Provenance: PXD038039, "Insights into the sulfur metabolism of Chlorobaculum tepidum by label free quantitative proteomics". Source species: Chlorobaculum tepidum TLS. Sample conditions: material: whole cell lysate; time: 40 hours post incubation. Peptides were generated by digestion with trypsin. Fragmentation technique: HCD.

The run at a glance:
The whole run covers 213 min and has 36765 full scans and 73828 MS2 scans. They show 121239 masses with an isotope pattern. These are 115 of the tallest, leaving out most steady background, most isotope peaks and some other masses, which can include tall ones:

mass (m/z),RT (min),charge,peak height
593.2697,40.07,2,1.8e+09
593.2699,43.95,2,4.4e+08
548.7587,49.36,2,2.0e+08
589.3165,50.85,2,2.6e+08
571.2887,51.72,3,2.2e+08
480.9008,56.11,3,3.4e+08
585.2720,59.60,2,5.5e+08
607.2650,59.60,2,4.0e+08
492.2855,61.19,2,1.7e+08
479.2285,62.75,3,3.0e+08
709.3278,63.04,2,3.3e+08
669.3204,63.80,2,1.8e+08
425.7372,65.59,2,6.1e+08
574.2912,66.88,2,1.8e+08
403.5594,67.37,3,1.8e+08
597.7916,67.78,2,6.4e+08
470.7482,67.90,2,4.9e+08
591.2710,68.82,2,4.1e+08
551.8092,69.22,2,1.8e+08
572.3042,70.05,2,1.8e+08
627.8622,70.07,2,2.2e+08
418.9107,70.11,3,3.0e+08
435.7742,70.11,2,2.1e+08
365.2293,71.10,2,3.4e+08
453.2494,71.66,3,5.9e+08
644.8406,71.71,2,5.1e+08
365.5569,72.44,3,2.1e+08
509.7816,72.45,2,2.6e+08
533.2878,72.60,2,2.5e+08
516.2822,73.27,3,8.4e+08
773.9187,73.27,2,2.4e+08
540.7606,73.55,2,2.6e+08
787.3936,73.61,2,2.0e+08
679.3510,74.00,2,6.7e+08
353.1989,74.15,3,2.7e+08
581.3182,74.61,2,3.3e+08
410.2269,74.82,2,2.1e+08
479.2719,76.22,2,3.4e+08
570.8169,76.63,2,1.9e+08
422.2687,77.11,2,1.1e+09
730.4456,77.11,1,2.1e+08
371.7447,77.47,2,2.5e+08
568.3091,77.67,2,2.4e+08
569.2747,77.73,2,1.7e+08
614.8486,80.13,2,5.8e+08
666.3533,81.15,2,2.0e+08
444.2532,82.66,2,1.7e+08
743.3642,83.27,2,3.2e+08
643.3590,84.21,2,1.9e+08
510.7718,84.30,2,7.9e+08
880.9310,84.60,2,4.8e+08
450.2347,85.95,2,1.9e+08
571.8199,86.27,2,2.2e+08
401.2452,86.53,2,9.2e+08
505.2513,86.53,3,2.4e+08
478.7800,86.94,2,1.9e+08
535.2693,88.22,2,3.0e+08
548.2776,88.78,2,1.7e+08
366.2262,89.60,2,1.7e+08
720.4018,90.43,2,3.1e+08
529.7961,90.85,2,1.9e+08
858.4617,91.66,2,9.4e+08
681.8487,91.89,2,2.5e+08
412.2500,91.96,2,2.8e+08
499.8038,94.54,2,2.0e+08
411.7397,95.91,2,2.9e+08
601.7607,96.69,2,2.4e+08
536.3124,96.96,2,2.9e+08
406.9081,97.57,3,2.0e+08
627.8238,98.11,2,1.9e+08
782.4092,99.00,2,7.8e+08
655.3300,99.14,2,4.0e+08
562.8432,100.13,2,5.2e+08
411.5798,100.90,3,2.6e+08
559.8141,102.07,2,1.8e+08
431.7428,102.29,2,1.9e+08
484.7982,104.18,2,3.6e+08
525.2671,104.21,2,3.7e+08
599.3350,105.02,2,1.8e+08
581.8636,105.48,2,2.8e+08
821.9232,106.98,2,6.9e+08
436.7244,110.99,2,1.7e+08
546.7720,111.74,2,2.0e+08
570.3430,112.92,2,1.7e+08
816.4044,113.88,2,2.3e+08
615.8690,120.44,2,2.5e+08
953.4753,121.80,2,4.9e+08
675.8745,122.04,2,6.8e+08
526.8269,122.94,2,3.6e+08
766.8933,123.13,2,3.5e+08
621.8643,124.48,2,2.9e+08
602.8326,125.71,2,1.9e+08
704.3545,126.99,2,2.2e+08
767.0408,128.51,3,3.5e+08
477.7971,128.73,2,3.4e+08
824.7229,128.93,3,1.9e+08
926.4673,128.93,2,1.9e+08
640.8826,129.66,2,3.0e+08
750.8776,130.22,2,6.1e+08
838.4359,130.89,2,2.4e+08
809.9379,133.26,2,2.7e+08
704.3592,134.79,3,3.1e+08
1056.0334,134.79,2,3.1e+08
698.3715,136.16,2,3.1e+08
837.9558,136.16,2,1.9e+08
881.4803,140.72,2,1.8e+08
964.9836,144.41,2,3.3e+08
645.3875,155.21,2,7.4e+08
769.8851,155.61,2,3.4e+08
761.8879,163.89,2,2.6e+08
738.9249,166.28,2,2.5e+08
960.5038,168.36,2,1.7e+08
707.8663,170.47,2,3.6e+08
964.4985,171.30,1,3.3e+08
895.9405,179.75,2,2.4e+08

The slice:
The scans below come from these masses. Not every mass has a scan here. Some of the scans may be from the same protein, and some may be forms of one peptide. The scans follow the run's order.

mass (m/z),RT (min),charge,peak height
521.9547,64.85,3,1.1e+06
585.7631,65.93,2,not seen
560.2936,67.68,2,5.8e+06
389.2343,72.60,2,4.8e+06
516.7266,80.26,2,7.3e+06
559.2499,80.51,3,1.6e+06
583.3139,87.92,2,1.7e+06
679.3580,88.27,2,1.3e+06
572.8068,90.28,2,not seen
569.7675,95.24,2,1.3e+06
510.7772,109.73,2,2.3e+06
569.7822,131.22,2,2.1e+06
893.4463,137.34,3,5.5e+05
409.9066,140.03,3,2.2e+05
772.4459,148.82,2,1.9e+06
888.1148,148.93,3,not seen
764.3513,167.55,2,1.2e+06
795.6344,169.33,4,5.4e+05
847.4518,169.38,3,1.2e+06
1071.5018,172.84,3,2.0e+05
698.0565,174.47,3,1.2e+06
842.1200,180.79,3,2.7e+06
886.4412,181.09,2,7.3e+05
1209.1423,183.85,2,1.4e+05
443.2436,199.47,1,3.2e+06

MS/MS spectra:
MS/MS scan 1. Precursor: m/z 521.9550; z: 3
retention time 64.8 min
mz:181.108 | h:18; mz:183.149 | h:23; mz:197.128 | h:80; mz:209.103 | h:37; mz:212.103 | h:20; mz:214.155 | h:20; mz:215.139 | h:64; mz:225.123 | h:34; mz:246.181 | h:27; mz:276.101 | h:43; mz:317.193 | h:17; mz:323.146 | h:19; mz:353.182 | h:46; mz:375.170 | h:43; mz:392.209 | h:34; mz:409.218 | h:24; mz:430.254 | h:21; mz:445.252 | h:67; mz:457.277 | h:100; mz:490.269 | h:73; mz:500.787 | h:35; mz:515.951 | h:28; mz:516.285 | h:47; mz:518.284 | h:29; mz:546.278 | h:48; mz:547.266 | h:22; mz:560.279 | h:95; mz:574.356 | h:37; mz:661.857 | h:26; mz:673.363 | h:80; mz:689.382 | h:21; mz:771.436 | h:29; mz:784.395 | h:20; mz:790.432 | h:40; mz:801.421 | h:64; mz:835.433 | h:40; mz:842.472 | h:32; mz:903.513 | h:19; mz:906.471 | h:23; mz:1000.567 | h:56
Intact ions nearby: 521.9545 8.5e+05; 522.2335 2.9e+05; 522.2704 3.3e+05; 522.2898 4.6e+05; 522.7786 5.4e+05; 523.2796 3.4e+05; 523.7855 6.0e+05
Top candidate: QLANHPLTDKGLEK
How sure: strong
Source protein: Probable transaldolase (tal, Q8KGF8)
What each peak is: 214.155 [a2], 225.123 [b2-NH3], 323.146 [int. ANH], 409.218 [b4-H2O], 500.787 [y9^2+], 515.951 [precursor-H2O^3+], 516.285 [precursor-H2O^3+ iso1], 546.278 [b5-H2O], 547.266 [b5-NH3], 574.356 [y5], 661.857 [y12^2+], 689.382 [y6], 790.432 [y7], 903.513 [y8], 1000.567 [y9]

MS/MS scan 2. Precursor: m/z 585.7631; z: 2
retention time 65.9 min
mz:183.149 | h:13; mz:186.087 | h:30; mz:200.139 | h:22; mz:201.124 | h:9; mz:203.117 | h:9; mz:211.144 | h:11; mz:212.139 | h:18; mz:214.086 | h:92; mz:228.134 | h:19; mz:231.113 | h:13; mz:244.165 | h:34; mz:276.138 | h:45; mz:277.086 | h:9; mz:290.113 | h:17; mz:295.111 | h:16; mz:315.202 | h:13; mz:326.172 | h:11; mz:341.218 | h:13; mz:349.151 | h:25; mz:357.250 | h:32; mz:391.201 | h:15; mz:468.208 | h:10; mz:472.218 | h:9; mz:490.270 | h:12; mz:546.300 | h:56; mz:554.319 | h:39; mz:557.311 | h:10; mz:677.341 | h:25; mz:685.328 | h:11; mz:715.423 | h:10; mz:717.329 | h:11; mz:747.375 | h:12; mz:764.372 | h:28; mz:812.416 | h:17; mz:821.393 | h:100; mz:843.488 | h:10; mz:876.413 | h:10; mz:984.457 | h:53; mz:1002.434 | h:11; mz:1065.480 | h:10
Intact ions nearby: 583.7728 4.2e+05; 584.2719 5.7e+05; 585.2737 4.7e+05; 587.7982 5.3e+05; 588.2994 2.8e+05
Top candidate: FM[+15.9949]EDAAVM[+15.9949]KP
How sure: strong
Source protein: Probable transaldolase (tal, Q8KGF8)
What each peak is: 231.113 [b2-CH4SO], 244.165 [y2], 295.111 [b2], 391.201 [y3], 490.270 [y4], 747.375 [y7], 812.416 [y8-CH4SO], 876.413 [y8]
Further peaks fit a co-eluting peptide: NAYGSMGGGSLR, charge 2, m/z 585.27; its peaks: 186.087 [b2], 349.151 [b3], 546.300 [y6], 677.341 [y7], 764.372 [y8], 821.393 [y9], 984.457 [y10]

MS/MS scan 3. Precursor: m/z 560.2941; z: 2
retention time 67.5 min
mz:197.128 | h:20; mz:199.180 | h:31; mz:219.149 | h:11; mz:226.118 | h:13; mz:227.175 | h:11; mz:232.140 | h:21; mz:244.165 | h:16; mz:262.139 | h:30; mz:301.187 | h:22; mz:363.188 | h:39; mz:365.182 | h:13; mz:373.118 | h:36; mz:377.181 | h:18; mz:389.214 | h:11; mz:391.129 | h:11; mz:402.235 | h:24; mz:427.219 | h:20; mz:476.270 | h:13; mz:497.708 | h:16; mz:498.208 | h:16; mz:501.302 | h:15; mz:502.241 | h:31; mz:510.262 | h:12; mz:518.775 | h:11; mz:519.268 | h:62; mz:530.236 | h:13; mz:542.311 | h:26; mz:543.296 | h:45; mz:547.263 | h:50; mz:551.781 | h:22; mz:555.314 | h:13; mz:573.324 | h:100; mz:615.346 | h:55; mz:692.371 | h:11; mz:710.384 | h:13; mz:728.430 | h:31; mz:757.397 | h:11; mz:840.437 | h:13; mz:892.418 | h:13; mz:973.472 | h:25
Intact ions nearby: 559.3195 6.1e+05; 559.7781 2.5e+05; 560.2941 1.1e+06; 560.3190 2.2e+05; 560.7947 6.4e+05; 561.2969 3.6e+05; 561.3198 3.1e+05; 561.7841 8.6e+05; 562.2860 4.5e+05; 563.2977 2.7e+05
Top candidate: [-17.0265]-QLANHPLTDK
How sure: very strong
Source protein: Probable transaldolase (tal, Q8KGF8)
What each peak is: 197.128 [a2], 262.139 [y2], 363.188 [y3], 427.219 [int. PLTD], 476.270 [y4], 519.268 [a5], 530.236 [b5-NH3], 547.263 [b5], 551.781 [precursor-NH3^2+], 555.314 [y5-H2O], 573.324 [y5], 692.371 [y6-H2O], 710.384 [y6], 757.397 [b7], 840.437 [b8-H2O], 973.472 [b9]

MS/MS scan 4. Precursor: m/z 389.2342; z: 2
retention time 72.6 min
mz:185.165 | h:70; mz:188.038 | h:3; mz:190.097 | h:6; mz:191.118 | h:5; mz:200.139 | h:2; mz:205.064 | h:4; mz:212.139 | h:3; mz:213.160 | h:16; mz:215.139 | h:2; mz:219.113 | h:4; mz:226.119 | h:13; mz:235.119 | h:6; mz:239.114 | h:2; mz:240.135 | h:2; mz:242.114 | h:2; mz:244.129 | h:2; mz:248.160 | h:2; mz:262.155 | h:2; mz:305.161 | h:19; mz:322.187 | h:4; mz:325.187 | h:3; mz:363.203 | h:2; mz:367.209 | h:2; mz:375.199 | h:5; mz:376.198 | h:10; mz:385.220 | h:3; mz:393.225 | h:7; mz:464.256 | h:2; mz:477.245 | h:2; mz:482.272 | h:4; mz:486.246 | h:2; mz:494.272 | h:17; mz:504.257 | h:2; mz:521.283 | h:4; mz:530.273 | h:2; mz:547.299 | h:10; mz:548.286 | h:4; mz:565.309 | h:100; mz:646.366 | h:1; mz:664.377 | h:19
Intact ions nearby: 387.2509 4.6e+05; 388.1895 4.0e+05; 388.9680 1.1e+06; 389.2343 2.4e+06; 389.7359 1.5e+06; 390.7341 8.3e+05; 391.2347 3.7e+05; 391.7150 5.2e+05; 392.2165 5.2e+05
Top candidate: LVATAFR
How sure: very strong
Source protein: Spermatogenesis-associated protein 20-like TRX domain-containing protein (CT1279, Q8KCX8)
What each peak is: 185.165 [a2], 191.118 [int. AF-CO], 213.160 [b2], 219.113 [int. AF], 226.119 [int. ATA-H2O], 244.129 [int. ATA], 305.161 [y2-NH3], 322.187 [y2], 376.198 [y3-NH3], 393.225 [y3], 477.245 [y4-NH3], 494.272 [y4], 547.299 [y5-H2O], 548.286 [y5-NH3], 565.309 [y5], 646.366 [y6-H2O], 664.377 [y6]

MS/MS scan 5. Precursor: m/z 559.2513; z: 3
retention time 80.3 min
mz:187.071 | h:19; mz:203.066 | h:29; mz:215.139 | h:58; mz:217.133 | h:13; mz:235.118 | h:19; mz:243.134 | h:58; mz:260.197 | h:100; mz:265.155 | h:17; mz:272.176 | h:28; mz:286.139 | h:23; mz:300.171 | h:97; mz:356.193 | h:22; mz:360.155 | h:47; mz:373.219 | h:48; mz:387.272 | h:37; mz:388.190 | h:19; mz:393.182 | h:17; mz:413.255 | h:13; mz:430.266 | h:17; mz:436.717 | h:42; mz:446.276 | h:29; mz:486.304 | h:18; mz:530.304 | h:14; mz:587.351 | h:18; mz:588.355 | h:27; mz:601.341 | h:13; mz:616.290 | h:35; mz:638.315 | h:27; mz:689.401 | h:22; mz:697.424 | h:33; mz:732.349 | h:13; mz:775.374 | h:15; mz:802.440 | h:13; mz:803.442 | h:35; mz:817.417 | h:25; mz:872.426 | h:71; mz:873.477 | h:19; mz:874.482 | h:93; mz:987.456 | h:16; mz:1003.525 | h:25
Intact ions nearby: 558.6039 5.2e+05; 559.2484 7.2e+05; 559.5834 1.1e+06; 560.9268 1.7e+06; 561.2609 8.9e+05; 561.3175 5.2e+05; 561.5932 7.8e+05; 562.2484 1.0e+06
Top candidate: SDGNAPFDPHGEFTGK
How sure: strong
Source protein: Spermatogenesis-associated protein 20-like TRX domain-containing protein (CT1279, Q8KCX8)
What each peak is: 203.066 [b2], 388.190 [y7^2+], 436.717 [y8^2+], 616.290 [y11^2+], 638.315 [y6], 775.374 [y7], 872.426 [y8], 987.456 [y9]

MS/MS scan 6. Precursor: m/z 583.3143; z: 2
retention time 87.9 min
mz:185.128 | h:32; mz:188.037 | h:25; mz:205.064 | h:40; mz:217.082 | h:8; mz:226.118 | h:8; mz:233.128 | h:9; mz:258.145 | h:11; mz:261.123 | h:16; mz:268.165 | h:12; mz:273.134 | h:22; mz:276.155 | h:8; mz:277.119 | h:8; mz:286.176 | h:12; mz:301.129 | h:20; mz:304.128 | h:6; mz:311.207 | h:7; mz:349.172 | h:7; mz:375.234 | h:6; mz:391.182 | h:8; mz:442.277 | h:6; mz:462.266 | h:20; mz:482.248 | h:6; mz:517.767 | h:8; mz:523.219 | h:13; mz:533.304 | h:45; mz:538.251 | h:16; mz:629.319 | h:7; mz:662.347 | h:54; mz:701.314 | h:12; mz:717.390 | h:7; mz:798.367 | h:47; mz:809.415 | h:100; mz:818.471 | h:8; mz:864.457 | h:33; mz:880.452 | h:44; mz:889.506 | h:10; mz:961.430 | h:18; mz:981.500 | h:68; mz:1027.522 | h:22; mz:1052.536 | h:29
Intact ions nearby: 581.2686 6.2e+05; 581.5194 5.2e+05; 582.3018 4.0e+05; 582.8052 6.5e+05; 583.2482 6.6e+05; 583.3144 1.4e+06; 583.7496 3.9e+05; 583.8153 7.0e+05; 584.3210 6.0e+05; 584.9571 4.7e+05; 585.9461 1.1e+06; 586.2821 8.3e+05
Top candidate: IATAFEASSIR
How sure: very strong
Source protein: O-succinylbenzoic acid--CoA ligase (menE, Q8KBE0)
What each peak is: 185.128 [b2], 268.165 [b3-H2O], 277.119 [int. FE], 286.176 [b3], 375.234 [y3], 462.266 [y4], 482.248 [y9-H2O^2+], 517.767 [y10-H2O^2+], 533.304 [y5], 662.347 [y6], 809.415 [y7], 880.452 [y8], 981.500 [y9], 1052.536 [y10]
Further peaks fit a co-eluting peptide: GM[+15.9949]YPYFDEK, charge 2, m/z 583.25; its peaks: 205.064 [b2], 276.155 [y2], 391.182 [y3], 538.251 [y4], 701.314 [y5], 798.367 [y6], 961.430 [y7]

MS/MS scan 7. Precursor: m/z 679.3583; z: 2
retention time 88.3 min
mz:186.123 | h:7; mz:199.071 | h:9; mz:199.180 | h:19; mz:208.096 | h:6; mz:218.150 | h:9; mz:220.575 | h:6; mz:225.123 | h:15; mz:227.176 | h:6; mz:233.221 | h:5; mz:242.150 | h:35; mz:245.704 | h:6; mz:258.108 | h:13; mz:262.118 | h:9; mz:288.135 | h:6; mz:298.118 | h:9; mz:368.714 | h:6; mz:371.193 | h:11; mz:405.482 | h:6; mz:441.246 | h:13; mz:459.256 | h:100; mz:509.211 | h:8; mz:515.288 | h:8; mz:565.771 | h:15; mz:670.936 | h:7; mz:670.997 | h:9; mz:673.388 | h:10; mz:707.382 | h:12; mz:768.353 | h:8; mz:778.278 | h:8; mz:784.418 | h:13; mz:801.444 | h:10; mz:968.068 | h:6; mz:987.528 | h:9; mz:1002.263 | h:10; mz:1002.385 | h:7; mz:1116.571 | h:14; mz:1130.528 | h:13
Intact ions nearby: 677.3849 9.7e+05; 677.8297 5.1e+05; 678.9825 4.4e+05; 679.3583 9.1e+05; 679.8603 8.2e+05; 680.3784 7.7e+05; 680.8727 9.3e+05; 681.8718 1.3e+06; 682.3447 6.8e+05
Top candidate: IQEWQTIPGSAK
How sure: very strong
Source protein: O-succinylbenzoic acid--CoA ligase (menE, Q8KBE0)
What each peak is: 218.150 [y2], 225.123 [b2-NH3], 242.150 [b2], 258.108 [int. QE], 371.193 [b3], 441.246 [y5-H2O], 459.256 [y5], 673.388 [y7], 784.418 [y8-NH3], 801.444 [y8], 987.528 [y9], 1116.571 [y10]

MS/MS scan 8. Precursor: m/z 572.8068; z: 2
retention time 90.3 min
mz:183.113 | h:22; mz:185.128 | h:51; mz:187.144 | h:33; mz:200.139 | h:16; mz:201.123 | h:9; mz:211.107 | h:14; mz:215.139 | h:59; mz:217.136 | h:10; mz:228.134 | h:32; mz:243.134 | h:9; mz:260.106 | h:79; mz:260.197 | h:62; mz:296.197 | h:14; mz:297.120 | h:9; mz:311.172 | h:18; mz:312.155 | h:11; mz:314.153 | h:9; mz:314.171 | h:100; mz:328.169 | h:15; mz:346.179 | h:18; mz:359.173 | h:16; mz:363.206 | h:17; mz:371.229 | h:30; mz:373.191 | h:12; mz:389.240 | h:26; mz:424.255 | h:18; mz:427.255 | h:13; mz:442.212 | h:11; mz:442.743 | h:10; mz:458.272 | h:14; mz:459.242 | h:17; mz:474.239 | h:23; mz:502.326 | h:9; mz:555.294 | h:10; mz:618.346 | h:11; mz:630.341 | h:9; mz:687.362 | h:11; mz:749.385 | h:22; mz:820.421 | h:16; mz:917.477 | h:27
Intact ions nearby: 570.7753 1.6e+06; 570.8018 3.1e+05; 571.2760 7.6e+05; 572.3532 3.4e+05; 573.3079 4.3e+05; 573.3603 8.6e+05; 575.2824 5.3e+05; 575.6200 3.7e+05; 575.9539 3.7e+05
Top candidate: LNPAMTLDAAK
How sure: strong
Source protein: O-succinylbenzoic acid--CoA ligase (menE, Q8KBE0)
What each peak is: 200.139 [a2], 201.123 [y2-NH3], 211.107 [b2-NH3], 228.134 [b2], 459.242 [y9^2+], 618.346 [y6], 749.385 [y7], 820.421 [y8], 917.477 [y9]

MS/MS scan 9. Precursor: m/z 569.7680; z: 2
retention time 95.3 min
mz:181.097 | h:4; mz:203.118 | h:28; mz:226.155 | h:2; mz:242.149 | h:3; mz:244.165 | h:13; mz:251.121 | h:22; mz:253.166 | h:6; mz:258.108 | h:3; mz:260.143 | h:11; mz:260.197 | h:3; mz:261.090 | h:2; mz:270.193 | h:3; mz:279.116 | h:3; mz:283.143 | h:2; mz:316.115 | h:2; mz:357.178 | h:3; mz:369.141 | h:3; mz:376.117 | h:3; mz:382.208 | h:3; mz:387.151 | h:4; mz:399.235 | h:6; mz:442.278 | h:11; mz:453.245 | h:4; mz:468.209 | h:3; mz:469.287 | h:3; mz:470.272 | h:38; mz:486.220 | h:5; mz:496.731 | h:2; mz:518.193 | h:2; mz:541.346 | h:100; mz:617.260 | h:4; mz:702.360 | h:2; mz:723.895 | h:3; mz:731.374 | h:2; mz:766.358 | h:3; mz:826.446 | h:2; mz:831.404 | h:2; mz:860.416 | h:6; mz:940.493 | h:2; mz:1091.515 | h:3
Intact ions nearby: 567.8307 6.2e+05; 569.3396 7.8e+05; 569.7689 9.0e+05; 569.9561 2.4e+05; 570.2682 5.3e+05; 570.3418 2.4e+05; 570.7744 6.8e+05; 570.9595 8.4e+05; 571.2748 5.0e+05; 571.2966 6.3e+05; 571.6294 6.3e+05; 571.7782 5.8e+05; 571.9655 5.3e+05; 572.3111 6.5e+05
Top candidate: FMEDAAVMKP
How sure: strong
Source protein: Probable transaldolase (tal, Q8KGF8)
What each peak is: 226.155 [y2-H2O], 244.165 [y2], 251.121 [a2], 279.116 [b2], 731.374 [y7], 860.416 [y8]

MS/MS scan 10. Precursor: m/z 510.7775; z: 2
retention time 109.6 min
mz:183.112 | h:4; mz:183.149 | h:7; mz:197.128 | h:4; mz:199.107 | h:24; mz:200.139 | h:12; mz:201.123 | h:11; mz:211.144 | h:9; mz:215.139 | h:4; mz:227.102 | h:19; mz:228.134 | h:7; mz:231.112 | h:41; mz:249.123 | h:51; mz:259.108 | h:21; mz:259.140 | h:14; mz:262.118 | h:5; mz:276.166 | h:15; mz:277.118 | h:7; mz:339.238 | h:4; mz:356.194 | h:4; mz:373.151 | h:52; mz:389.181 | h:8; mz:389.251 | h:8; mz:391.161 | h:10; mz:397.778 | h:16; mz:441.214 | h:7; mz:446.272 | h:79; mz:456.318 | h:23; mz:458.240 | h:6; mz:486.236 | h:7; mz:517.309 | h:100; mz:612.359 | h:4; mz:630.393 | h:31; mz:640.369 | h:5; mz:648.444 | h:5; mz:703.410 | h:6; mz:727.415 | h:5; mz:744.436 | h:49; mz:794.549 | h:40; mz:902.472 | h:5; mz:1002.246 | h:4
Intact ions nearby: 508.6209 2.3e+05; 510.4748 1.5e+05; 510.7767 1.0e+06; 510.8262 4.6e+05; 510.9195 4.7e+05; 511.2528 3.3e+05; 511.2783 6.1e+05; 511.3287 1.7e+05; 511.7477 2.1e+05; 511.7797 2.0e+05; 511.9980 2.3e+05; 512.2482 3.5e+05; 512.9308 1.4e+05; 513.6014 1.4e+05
Top candidate: EFNLAGITR
How sure: very strong
Source protein: Small ribosomal subunit biogenesis GTPase RsgA (rsgA, Q8KC52)
What each peak is: 197.128 [int. IT-H2O], 200.139 [int. NL-CO], 215.139 [int. IT], 228.134 [int. NL], 249.123 [a2], 259.108 [b2-H2O], 259.140 [y2-NH3], 262.118 [int. FN], 276.166 [y2], 277.118 [b2], 356.194 [int. NLAG], 373.151 [b3-H2O], 389.251 [y3], 391.161 [b3], 446.272 [y4], 486.236 [b4-H2O], 517.309 [y5], 630.393 [y6], 727.415 [y7-NH3], 744.436 [y7]

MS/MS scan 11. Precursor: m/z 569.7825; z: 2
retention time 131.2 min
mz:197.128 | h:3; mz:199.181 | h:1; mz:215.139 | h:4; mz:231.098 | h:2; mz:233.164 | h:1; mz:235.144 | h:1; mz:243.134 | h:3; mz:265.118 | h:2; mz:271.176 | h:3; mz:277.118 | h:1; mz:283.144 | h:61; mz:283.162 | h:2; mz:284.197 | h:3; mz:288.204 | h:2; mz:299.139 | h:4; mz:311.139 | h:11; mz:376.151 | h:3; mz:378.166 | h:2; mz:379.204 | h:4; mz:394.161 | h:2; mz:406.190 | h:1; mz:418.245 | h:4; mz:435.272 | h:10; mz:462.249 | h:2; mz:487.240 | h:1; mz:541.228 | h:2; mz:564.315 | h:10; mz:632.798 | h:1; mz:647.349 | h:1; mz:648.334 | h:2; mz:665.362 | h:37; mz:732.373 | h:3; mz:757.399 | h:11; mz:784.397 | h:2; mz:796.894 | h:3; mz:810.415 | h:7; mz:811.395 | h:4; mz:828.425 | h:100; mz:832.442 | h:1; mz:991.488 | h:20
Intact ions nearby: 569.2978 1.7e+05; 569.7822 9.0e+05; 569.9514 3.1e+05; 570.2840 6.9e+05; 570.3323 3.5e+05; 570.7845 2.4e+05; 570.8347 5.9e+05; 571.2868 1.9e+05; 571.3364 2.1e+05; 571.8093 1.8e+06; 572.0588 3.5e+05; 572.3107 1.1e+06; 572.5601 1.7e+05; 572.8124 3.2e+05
Top candidate: FYYTEFLR
How sure: very strong
Source protein: Small ribosomal subunit biogenesis GTPase RsgA (rsgA, Q8KC52)
What each peak is: 231.098 [int. TE], 265.118 [int. YT], 271.176 [y2-NH3], 277.118 [int. EF], 283.144 [a2], 288.204 [y2], 311.139 [b2], 376.151 [int. YTE-H2O], 378.166 [int. TEF], 394.161 [int. YTE], 418.245 [y3-NH3], 435.272 [y3], 487.240 [y7-H2O^2+], 541.228 [int. YTEF], 564.315 [y4], 647.349 [y5-H2O], 648.334 [y5-NH3], 665.362 [y5], 810.415 [y6-H2O], 811.395 [y6-NH3], 828.425 [y6], 991.488 [y7]

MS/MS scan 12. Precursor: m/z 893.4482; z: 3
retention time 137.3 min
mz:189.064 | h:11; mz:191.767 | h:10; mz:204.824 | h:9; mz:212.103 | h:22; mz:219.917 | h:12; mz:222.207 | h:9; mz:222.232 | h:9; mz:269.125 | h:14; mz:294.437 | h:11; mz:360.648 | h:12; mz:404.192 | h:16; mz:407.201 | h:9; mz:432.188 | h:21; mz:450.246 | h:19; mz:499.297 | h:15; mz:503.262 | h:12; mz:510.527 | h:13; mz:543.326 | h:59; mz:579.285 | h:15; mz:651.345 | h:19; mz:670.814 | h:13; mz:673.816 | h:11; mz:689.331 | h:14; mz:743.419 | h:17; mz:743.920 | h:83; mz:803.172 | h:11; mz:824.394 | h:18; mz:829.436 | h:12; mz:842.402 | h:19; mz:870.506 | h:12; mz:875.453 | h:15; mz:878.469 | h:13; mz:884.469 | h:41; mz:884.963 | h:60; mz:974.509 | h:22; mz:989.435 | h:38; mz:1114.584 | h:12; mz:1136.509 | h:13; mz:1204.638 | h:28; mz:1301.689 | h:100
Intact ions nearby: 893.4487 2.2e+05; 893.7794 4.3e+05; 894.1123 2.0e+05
Top candidate: GVHTTTSSAM[+15.9949]FQLPGGGYVIDTPGIR
How sure: strong
Source protein: Small ribosomal subunit biogenesis GTPase RsgA (rsgA, Q8KC52)
What each peak is: 212.103 [int. PGG], 269.125 [int. PGGG], 432.188 [int. PGGGY], 543.326 [y5], 579.285 [b6-H2O], 651.345 [y13^2+], 689.331 [b13^2+], 824.394 [b9-H2O], 842.402 [b9], 870.506 [y8], 989.435 [b10], 1136.509 [b11], 1204.638 [y12], 1301.689 [y13]

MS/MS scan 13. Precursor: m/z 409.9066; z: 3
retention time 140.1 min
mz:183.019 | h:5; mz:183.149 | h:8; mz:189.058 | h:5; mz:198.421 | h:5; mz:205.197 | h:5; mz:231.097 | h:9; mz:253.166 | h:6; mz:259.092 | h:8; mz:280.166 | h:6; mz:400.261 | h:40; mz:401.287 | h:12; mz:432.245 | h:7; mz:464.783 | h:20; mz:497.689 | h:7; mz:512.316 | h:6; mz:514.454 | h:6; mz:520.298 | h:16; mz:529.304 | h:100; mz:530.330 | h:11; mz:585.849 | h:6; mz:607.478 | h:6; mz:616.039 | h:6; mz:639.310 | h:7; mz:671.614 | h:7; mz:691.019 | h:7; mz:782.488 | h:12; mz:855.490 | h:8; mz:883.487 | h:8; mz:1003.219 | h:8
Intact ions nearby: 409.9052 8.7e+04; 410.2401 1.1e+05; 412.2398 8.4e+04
Top candidate: GIEELRELLR
How sure: very strong
Source protein: Small ribosomal subunit biogenesis GTPase RsgA (rsgA, Q8KC52)
What each peak is: 231.097 [int. EE-CO], 259.092 [int. EE], 400.261 [y6^2+], 401.287 [y3], 464.783 [y7^2+], 512.316 [y4-H2O], 520.298 [y8-H2O^2+], 529.304 [y8^2+], 530.330 [y4], 585.849 [y9^2+], 782.488 [y6-NH3]

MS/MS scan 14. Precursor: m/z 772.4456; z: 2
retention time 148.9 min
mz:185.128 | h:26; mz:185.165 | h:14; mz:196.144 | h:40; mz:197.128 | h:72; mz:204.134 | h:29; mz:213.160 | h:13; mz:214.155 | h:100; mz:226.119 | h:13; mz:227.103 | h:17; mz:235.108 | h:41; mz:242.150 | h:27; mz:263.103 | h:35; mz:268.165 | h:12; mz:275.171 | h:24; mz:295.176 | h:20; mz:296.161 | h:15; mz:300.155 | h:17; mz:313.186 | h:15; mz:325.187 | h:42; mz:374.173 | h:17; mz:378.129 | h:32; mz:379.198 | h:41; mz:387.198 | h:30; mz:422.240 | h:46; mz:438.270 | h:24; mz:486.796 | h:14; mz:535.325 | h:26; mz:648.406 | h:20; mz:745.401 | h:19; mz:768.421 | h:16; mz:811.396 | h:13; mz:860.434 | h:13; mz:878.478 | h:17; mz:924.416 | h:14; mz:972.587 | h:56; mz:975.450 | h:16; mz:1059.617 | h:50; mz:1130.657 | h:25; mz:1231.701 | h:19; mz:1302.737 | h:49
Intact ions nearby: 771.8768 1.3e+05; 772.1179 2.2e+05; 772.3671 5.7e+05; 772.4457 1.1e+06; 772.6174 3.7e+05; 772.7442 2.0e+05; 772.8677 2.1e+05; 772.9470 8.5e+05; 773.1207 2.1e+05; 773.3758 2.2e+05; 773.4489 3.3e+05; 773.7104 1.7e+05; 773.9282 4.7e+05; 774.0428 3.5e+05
Top candidate: QIATASPVQIIFAGK
How sure: very strong
Source protein: Spermatogenesis-associated protein 20-like TRX domain-containing protein (CT1279, Q8KCX8)
What each peak is: 185.128 [int. IA], 197.128 [int. PV], 204.134 [y2], 214.155 [a2], 242.150 [b2], 275.171 [y3], 295.176 [b3-H2O], 296.161 [b3-NH3], 313.186 [b3], 325.187 [int. PVQ], 422.240 [y4], 438.270 [y8^2+], 486.796 [y9^2+], 535.325 [y5], 648.406 [y6], 768.421 [b8], 878.478 [b9-H2O], 972.587 [y9], 1059.617 [y10], 1130.657 [y11], 1231.701 [y12], 1302.737 [y13]

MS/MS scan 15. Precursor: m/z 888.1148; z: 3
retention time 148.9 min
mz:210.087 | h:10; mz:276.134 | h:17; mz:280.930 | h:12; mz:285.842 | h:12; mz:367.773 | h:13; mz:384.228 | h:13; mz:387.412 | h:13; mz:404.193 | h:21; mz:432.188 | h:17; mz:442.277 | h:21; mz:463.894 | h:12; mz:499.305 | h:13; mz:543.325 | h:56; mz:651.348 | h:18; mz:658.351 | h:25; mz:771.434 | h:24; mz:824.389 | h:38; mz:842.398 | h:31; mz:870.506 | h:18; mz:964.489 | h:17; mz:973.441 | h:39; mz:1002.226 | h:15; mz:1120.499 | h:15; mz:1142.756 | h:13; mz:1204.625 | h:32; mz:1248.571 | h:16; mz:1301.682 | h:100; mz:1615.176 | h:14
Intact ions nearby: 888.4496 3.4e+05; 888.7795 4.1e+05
Compared with scan 12, this peptide measures about 16.00 Da lighter. The peaks in common include scan 12's b9, y5, y8, y12, y13 and y13^2+. Moved by the same mass: scan 12's b10 to 973.441, b11 to 1120.499.
Top candidate: GVHTTTSSAMFQLPGGGYVIDTPGIR
How sure: strong
Source protein: Small ribosomal subunit biogenesis GTPase RsgA (rsgA, Q8KC52)
What each peak is: 276.134 [int. FQ], 432.188 [int. PGGGY], 442.277 [y4], 543.325 [y5], 651.348 [y13^2+], 658.351 [y6], 771.434 [y7], 824.389 [b9-H2O], 842.398 [b9], 870.506 [y8], 973.441 [b10], 1120.499 [b11], 1204.625 [y12], 1248.571 [b12], 1301.682 [y13]

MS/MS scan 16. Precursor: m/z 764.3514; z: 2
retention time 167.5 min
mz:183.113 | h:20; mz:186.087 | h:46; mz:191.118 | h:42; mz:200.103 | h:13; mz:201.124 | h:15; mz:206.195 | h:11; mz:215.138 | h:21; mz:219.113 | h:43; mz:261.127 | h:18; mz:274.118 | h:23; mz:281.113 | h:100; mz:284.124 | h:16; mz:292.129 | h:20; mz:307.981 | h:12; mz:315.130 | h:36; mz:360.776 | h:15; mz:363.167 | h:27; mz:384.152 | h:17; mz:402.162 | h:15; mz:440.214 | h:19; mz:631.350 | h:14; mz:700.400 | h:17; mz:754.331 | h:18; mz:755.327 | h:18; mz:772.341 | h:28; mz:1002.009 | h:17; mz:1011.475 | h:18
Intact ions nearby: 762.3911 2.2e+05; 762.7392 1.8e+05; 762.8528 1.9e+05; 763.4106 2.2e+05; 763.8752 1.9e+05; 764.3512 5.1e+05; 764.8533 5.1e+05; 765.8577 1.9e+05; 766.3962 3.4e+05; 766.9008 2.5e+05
Top candidate: NAESLDAALGSFAFD
How sure: strong
Source protein: Spermatogenesis-associated protein 20-like TRX domain-containing protein (CT1279, Q8KCX8)
What each peak is: 183.113 [int. SL-H2O], 186.087 [b2], 191.118 [int. FA-CO], 201.124 [int. SL], 219.113 [int. FA], 274.118 [int. GSF-H2O], 281.113 [y2], 292.129 [int. GSF], 315.130 [b3], 363.167 [int. GSFA], 384.152 [b4-H2O], 402.162 [b4], 754.331 [b8-H2O], 755.327 [b8-NH3], 772.341 [b8], 1011.475 [b11-H2O]

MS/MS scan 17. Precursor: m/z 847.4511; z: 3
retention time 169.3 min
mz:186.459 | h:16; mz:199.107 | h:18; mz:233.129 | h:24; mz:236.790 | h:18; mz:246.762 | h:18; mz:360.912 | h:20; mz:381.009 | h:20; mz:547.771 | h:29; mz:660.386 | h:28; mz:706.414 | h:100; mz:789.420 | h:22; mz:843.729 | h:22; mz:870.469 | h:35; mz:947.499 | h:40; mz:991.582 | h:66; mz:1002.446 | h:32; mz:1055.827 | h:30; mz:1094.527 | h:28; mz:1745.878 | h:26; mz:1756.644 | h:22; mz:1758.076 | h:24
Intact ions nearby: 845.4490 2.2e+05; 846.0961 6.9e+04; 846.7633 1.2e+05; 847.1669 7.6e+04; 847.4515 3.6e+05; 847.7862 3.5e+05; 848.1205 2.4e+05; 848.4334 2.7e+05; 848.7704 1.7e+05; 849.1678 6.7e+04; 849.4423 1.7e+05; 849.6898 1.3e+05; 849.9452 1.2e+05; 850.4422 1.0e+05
Top candidate: NPLHVVESAM[+15.9949]VGADIATIPYSVIK
How sure: strong
Source protein: Probable transaldolase (tal, Q8KGF8)
What each peak is: 547.771 [b10^2+], 660.386 [b6], 706.414 [y6], 789.420 [b7], 947.499 [b9], 991.582 [y9], 1094.527 [b10]

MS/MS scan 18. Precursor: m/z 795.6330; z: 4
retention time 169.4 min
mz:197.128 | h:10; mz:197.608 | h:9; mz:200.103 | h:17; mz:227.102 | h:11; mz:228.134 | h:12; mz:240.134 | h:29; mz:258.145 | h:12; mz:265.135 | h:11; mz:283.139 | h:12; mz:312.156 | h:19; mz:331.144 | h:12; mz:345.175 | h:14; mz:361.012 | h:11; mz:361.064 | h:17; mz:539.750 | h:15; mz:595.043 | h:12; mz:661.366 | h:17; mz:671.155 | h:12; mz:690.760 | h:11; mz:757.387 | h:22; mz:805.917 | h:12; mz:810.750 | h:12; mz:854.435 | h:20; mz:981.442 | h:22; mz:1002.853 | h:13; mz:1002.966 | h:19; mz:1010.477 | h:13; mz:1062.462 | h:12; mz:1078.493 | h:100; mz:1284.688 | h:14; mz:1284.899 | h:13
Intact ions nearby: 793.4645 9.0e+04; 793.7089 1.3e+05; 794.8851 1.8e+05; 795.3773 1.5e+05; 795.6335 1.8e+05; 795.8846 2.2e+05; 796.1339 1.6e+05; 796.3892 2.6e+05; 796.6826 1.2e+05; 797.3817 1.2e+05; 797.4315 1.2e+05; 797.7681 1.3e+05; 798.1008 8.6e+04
Top candidate: EKSPYLLQHAWNPVDWHPWGEEAFSR
How sure: weak
Source protein: Spermatogenesis-associated protein 20-like TRX domain-containing protein (CT1279, Q8KCX8), if the peptide is right
What each peak is: 240.134 [b2-H2O], 258.145 [b2], 312.156 [int. PVD], 345.175 [b3], 539.750 [y9^2+], 981.442 [y8], 1078.493 [y9]

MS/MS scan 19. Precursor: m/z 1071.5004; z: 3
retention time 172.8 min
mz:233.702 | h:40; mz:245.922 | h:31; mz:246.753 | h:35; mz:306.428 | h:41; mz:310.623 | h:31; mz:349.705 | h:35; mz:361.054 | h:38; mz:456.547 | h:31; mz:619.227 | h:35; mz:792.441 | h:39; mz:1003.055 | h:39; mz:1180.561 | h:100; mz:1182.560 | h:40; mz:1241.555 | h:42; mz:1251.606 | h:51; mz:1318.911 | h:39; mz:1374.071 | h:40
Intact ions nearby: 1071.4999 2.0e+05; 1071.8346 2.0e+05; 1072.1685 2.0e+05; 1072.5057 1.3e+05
Top candidate: M[+15.9949]LYDNAQLAASYLEAYQASGDELFANTAR
How sure: weak
Source protein: Spermatogenesis-associated protein 20-like TRX domain-containing protein (CT1279, Q8KCX8), if the peptide is right
What each peak is: 792.441 [y7], 1180.561 [y11], 1251.606 [y12]

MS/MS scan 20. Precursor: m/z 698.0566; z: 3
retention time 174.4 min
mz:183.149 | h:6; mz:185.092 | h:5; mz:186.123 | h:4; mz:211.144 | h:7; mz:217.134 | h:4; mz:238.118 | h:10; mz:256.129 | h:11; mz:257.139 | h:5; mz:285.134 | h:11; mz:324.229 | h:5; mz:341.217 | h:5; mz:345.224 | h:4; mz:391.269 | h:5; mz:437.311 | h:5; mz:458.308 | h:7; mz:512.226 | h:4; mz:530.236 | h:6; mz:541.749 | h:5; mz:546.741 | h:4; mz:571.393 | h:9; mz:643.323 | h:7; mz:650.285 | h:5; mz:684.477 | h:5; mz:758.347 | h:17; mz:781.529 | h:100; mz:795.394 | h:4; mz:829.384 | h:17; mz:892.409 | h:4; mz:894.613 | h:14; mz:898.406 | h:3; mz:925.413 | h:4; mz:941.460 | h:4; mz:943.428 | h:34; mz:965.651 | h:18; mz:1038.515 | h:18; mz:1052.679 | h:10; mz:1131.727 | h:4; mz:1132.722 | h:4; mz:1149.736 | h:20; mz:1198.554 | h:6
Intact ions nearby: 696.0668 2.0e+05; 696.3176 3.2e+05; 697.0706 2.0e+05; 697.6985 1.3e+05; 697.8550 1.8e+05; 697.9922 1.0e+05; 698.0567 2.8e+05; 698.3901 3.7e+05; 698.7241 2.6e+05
Top candidate: HFSGTLDANPSALPLLLVAR
How sure: very strong
Source protein: Spermatogenesis-associated protein 20-like TRX domain-containing protein (CT1279, Q8KCX8)
What each peak is: 183.149 [int. LP-CO], 185.092 [int. PS], 211.144 [int. LP], 238.118 [int. PSA-H2O], 256.129 [int. PSA], 257.139 [a2], 285.134 [b2], 324.229 [int. LPL], 345.224 [y3], 391.269 [y7^2+], 437.311 [int. LPLL], 458.308 [y4], 512.226 [b5-H2O], 530.236 [b5], 571.393 [y5], 643.323 [b6], 684.477 [y6], 758.347 [b7], 781.529 [y7], 829.384 [b8], 894.613 [y8], 925.413 [b9-H2O], 943.428 [b9], 965.651 [y9], 1052.679 [y10], 1131.727 [y11-H2O], 1132.722 [y11-H2O iso1], 1149.736 [y11], 1198.554 [b12]

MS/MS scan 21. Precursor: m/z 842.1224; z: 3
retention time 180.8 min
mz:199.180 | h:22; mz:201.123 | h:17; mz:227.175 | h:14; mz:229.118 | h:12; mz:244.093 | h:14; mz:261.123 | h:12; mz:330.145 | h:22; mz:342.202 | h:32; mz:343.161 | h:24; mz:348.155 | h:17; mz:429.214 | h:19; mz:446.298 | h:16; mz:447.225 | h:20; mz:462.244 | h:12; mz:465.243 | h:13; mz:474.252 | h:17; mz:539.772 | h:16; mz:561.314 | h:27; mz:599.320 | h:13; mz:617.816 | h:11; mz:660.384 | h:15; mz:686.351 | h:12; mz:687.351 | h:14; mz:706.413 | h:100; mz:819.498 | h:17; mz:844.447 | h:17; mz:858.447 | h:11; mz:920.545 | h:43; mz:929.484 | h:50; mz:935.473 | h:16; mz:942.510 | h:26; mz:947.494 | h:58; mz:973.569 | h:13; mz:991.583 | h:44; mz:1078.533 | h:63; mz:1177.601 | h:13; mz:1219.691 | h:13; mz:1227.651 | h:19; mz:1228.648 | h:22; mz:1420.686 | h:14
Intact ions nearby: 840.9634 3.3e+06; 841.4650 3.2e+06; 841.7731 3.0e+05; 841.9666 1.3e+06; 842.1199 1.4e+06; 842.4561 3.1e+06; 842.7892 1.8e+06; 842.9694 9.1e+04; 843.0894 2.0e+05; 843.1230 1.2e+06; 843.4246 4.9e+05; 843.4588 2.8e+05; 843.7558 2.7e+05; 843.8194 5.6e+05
Against scan 17, this peptide measures about 15.99 Da lighter. Recurring here: that scan's b6, b9, y6 and y9. Moved by the same mass, divided by the ion's charge: scan 17's b10 to 1078.533, b10^2+ to 539.772.
Top candidate: NPLHVVESAMVGADIATIPYSVIK
How sure: very strong
Source protein: Probable transaldolase (tal, Q8KGF8)
What each peak is: 201.123 [int. VE-CO], 229.118 [int. VE], 244.093 [int. GAD], 261.123 [int. PY], 330.145 [int. PYS-H2O], 343.161 [int. VGAD], 348.155 [int. PYS], 446.298 [y4], 447.225 [int. PYSV], 462.244 [b4], 465.243 [b9-H2O^2+], 474.252 [b9^2+], 539.772 [b10^2+], 561.314 [b5], 617.816 [b12^2+], 660.384 [b6], 706.413 [y6], 819.498 [y7], 858.447 [b8-H2O], 920.545 [y8], 929.484 [b9-H2O], 947.494 [b9], 973.569 [y9-H2O], 991.583 [y9], 1078.533 [b10], 1177.601 [b11], 1219.691 [y11], 1420.686 [b14]

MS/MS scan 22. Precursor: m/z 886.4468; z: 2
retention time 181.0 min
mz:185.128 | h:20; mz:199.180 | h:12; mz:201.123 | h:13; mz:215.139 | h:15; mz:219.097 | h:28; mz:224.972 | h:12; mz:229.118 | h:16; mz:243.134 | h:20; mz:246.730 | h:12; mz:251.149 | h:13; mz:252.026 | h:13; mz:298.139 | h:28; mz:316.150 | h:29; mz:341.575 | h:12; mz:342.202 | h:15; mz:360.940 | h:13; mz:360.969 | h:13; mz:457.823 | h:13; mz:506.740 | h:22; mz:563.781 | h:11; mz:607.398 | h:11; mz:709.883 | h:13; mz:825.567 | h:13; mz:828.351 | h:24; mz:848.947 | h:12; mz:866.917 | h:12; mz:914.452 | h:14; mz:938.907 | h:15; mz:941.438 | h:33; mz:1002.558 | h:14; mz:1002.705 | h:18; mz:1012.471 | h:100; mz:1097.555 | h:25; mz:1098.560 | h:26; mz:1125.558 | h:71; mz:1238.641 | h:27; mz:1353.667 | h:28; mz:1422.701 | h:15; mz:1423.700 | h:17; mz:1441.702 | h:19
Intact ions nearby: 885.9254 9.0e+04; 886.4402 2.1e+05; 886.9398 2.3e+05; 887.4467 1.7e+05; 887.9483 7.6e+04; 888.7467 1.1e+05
Top candidate: ERYESYLALLDSLAE
How sure: strong
Source protein: Small ribosomal subunit biogenesis GTPase RsgA (rsgA, Q8KC52)
What each peak is: 185.128 [int. LA], 201.123 [int. SL], 219.097 [y2], 229.118 [int. LD], 298.139 [int. LDS-H2O], 316.150 [int. LDS], 342.202 [int. LLD], 506.740 [b8^2+], 828.351 [b6], 941.438 [b7], 1012.471 [b8], 1097.555 [a9], 1098.560 [a9 iso1], 1125.558 [b9], 1238.641 [b10], 1353.667 [b11], 1422.701 [b12-H2O], 1423.700 [b12-H2O iso1]

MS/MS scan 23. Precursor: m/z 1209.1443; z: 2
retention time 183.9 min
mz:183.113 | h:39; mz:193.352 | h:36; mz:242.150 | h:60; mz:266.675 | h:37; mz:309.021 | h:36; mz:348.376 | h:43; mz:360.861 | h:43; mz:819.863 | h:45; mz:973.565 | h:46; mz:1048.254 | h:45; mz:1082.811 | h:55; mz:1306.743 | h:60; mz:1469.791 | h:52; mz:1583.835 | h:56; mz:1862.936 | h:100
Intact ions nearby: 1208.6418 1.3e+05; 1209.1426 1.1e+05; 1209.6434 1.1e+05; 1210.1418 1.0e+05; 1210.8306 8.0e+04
Top candidate: QIVTIYDNYGYLTEVIVASVR isolated at M+1
How sure: strong
Source protein: Probable transaldolase (tal, Q8KGF8)
What each peak is: 242.150 [b2], 973.565 [y9], 1306.743 [y12], 1469.791 [y13], 1583.835 [y14]

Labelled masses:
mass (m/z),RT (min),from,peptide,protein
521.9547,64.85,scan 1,QLANHPLTDKGLEK,tal
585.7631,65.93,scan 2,FM[+15.9949]EDAAVM[+15.9949]KP,tal
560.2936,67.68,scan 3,[-17.0265]-QLANHPLTDK,tal
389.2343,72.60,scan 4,LVATAFR,Spermatogenesis-associated protein 20-like TRX domain-containing protein (Q8KCX8)
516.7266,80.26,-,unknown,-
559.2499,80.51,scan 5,SDGNAPFDPHGEFTGK,Spermatogenesis-associated protein 20-like TRX domain-containing protein (Q8KCX8)
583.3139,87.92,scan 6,IATAFEASSIR,menE
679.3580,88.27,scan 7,IQEWQTIPGSAK,menE
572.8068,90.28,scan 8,LNPAMTLDAAK,menE
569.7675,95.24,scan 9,FMEDAAVMKP,tal
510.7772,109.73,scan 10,EFNLAGITR,rsgA
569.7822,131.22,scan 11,FYYTEFLR,rsgA
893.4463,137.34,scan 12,GVHTTTSSAM[+15.9949]FQLPGGGYVIDTPGIR,rsgA
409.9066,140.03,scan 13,GIEELRELLR,rsgA
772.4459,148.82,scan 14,QIATASPVQIIFAGK,Spermatogenesis-associated protein 20-like TRX domain-containing protein (Q8KCX8)
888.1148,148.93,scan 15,GVHTTTSSAMFQLPGGGYVIDTPGIR,rsgA
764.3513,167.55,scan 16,NAESLDAALGSFAFD,Spermatogenesis-associated protein 20-like TRX domain-containing protein (Q8KCX8)
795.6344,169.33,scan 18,EKSPYLLQHAWNPVDWHPWGEEAFSR (uncertain),"Spermatogenesis-associated protein 20-like TRX domain-containing protein (Q8KCX8), if the peptide is right"
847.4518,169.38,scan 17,NPLHVVESAM[+15.9949]VGADIATIPYSVIK,tal
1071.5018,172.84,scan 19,M[+15.9949]LYDNAQLAASYLEAYQASGDELFANTAR (uncertain),"Spermatogenesis-associated protein 20-like TRX domain-containing protein (Q8KCX8), if the peptide is right"
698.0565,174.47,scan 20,HFSGTLDANPSALPLLLVAR,Spermatogenesis-associated protein 20-like TRX domain-containing protein (Q8KCX8)
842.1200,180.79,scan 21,NPLHVVESAMVGADIATIPYSVIK,tal
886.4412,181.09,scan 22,ERYESYLALLDSLAE,rsgA
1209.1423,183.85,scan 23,QIVTIYDNYGYLTEVIVASVR isolated at M+1,tal
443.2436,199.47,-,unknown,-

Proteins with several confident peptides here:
- Scans 1, 2, 3, 9, 17, 21 and 23: 5 peptides of Probable transaldolase (tal, Q8KGF8). These scans cover residues 154-222 of its 222 residues.
- Scans 4, 5, 14, 16 and 20: 5 peptides of Spermatogenesis-associated protein 20-like TRX domain-containing protein (CT1279, Q8KCX8). These scans cover residues 371-386, 598-632, 641-647 and 696-710 of its 710 residues. Scans 18 and 19 may belong here too.
- Scans 6, 7 and 8: 3 peptides of O-succinylbenzoic acid--CoA ligase (menE, Q8KBE0). These scans cover residues 36-46, 94-104 and 435-446 of its 458 residues.
- Scans 10, 11, 12, 13, 15 and 22: 5 peptides of Small ribosomal subunit biogenesis GTPase RsgA (rsgA, Q8KC52). These scans cover residues 171-180, 219-253, 258-265 and 297-311 of its 311 residues.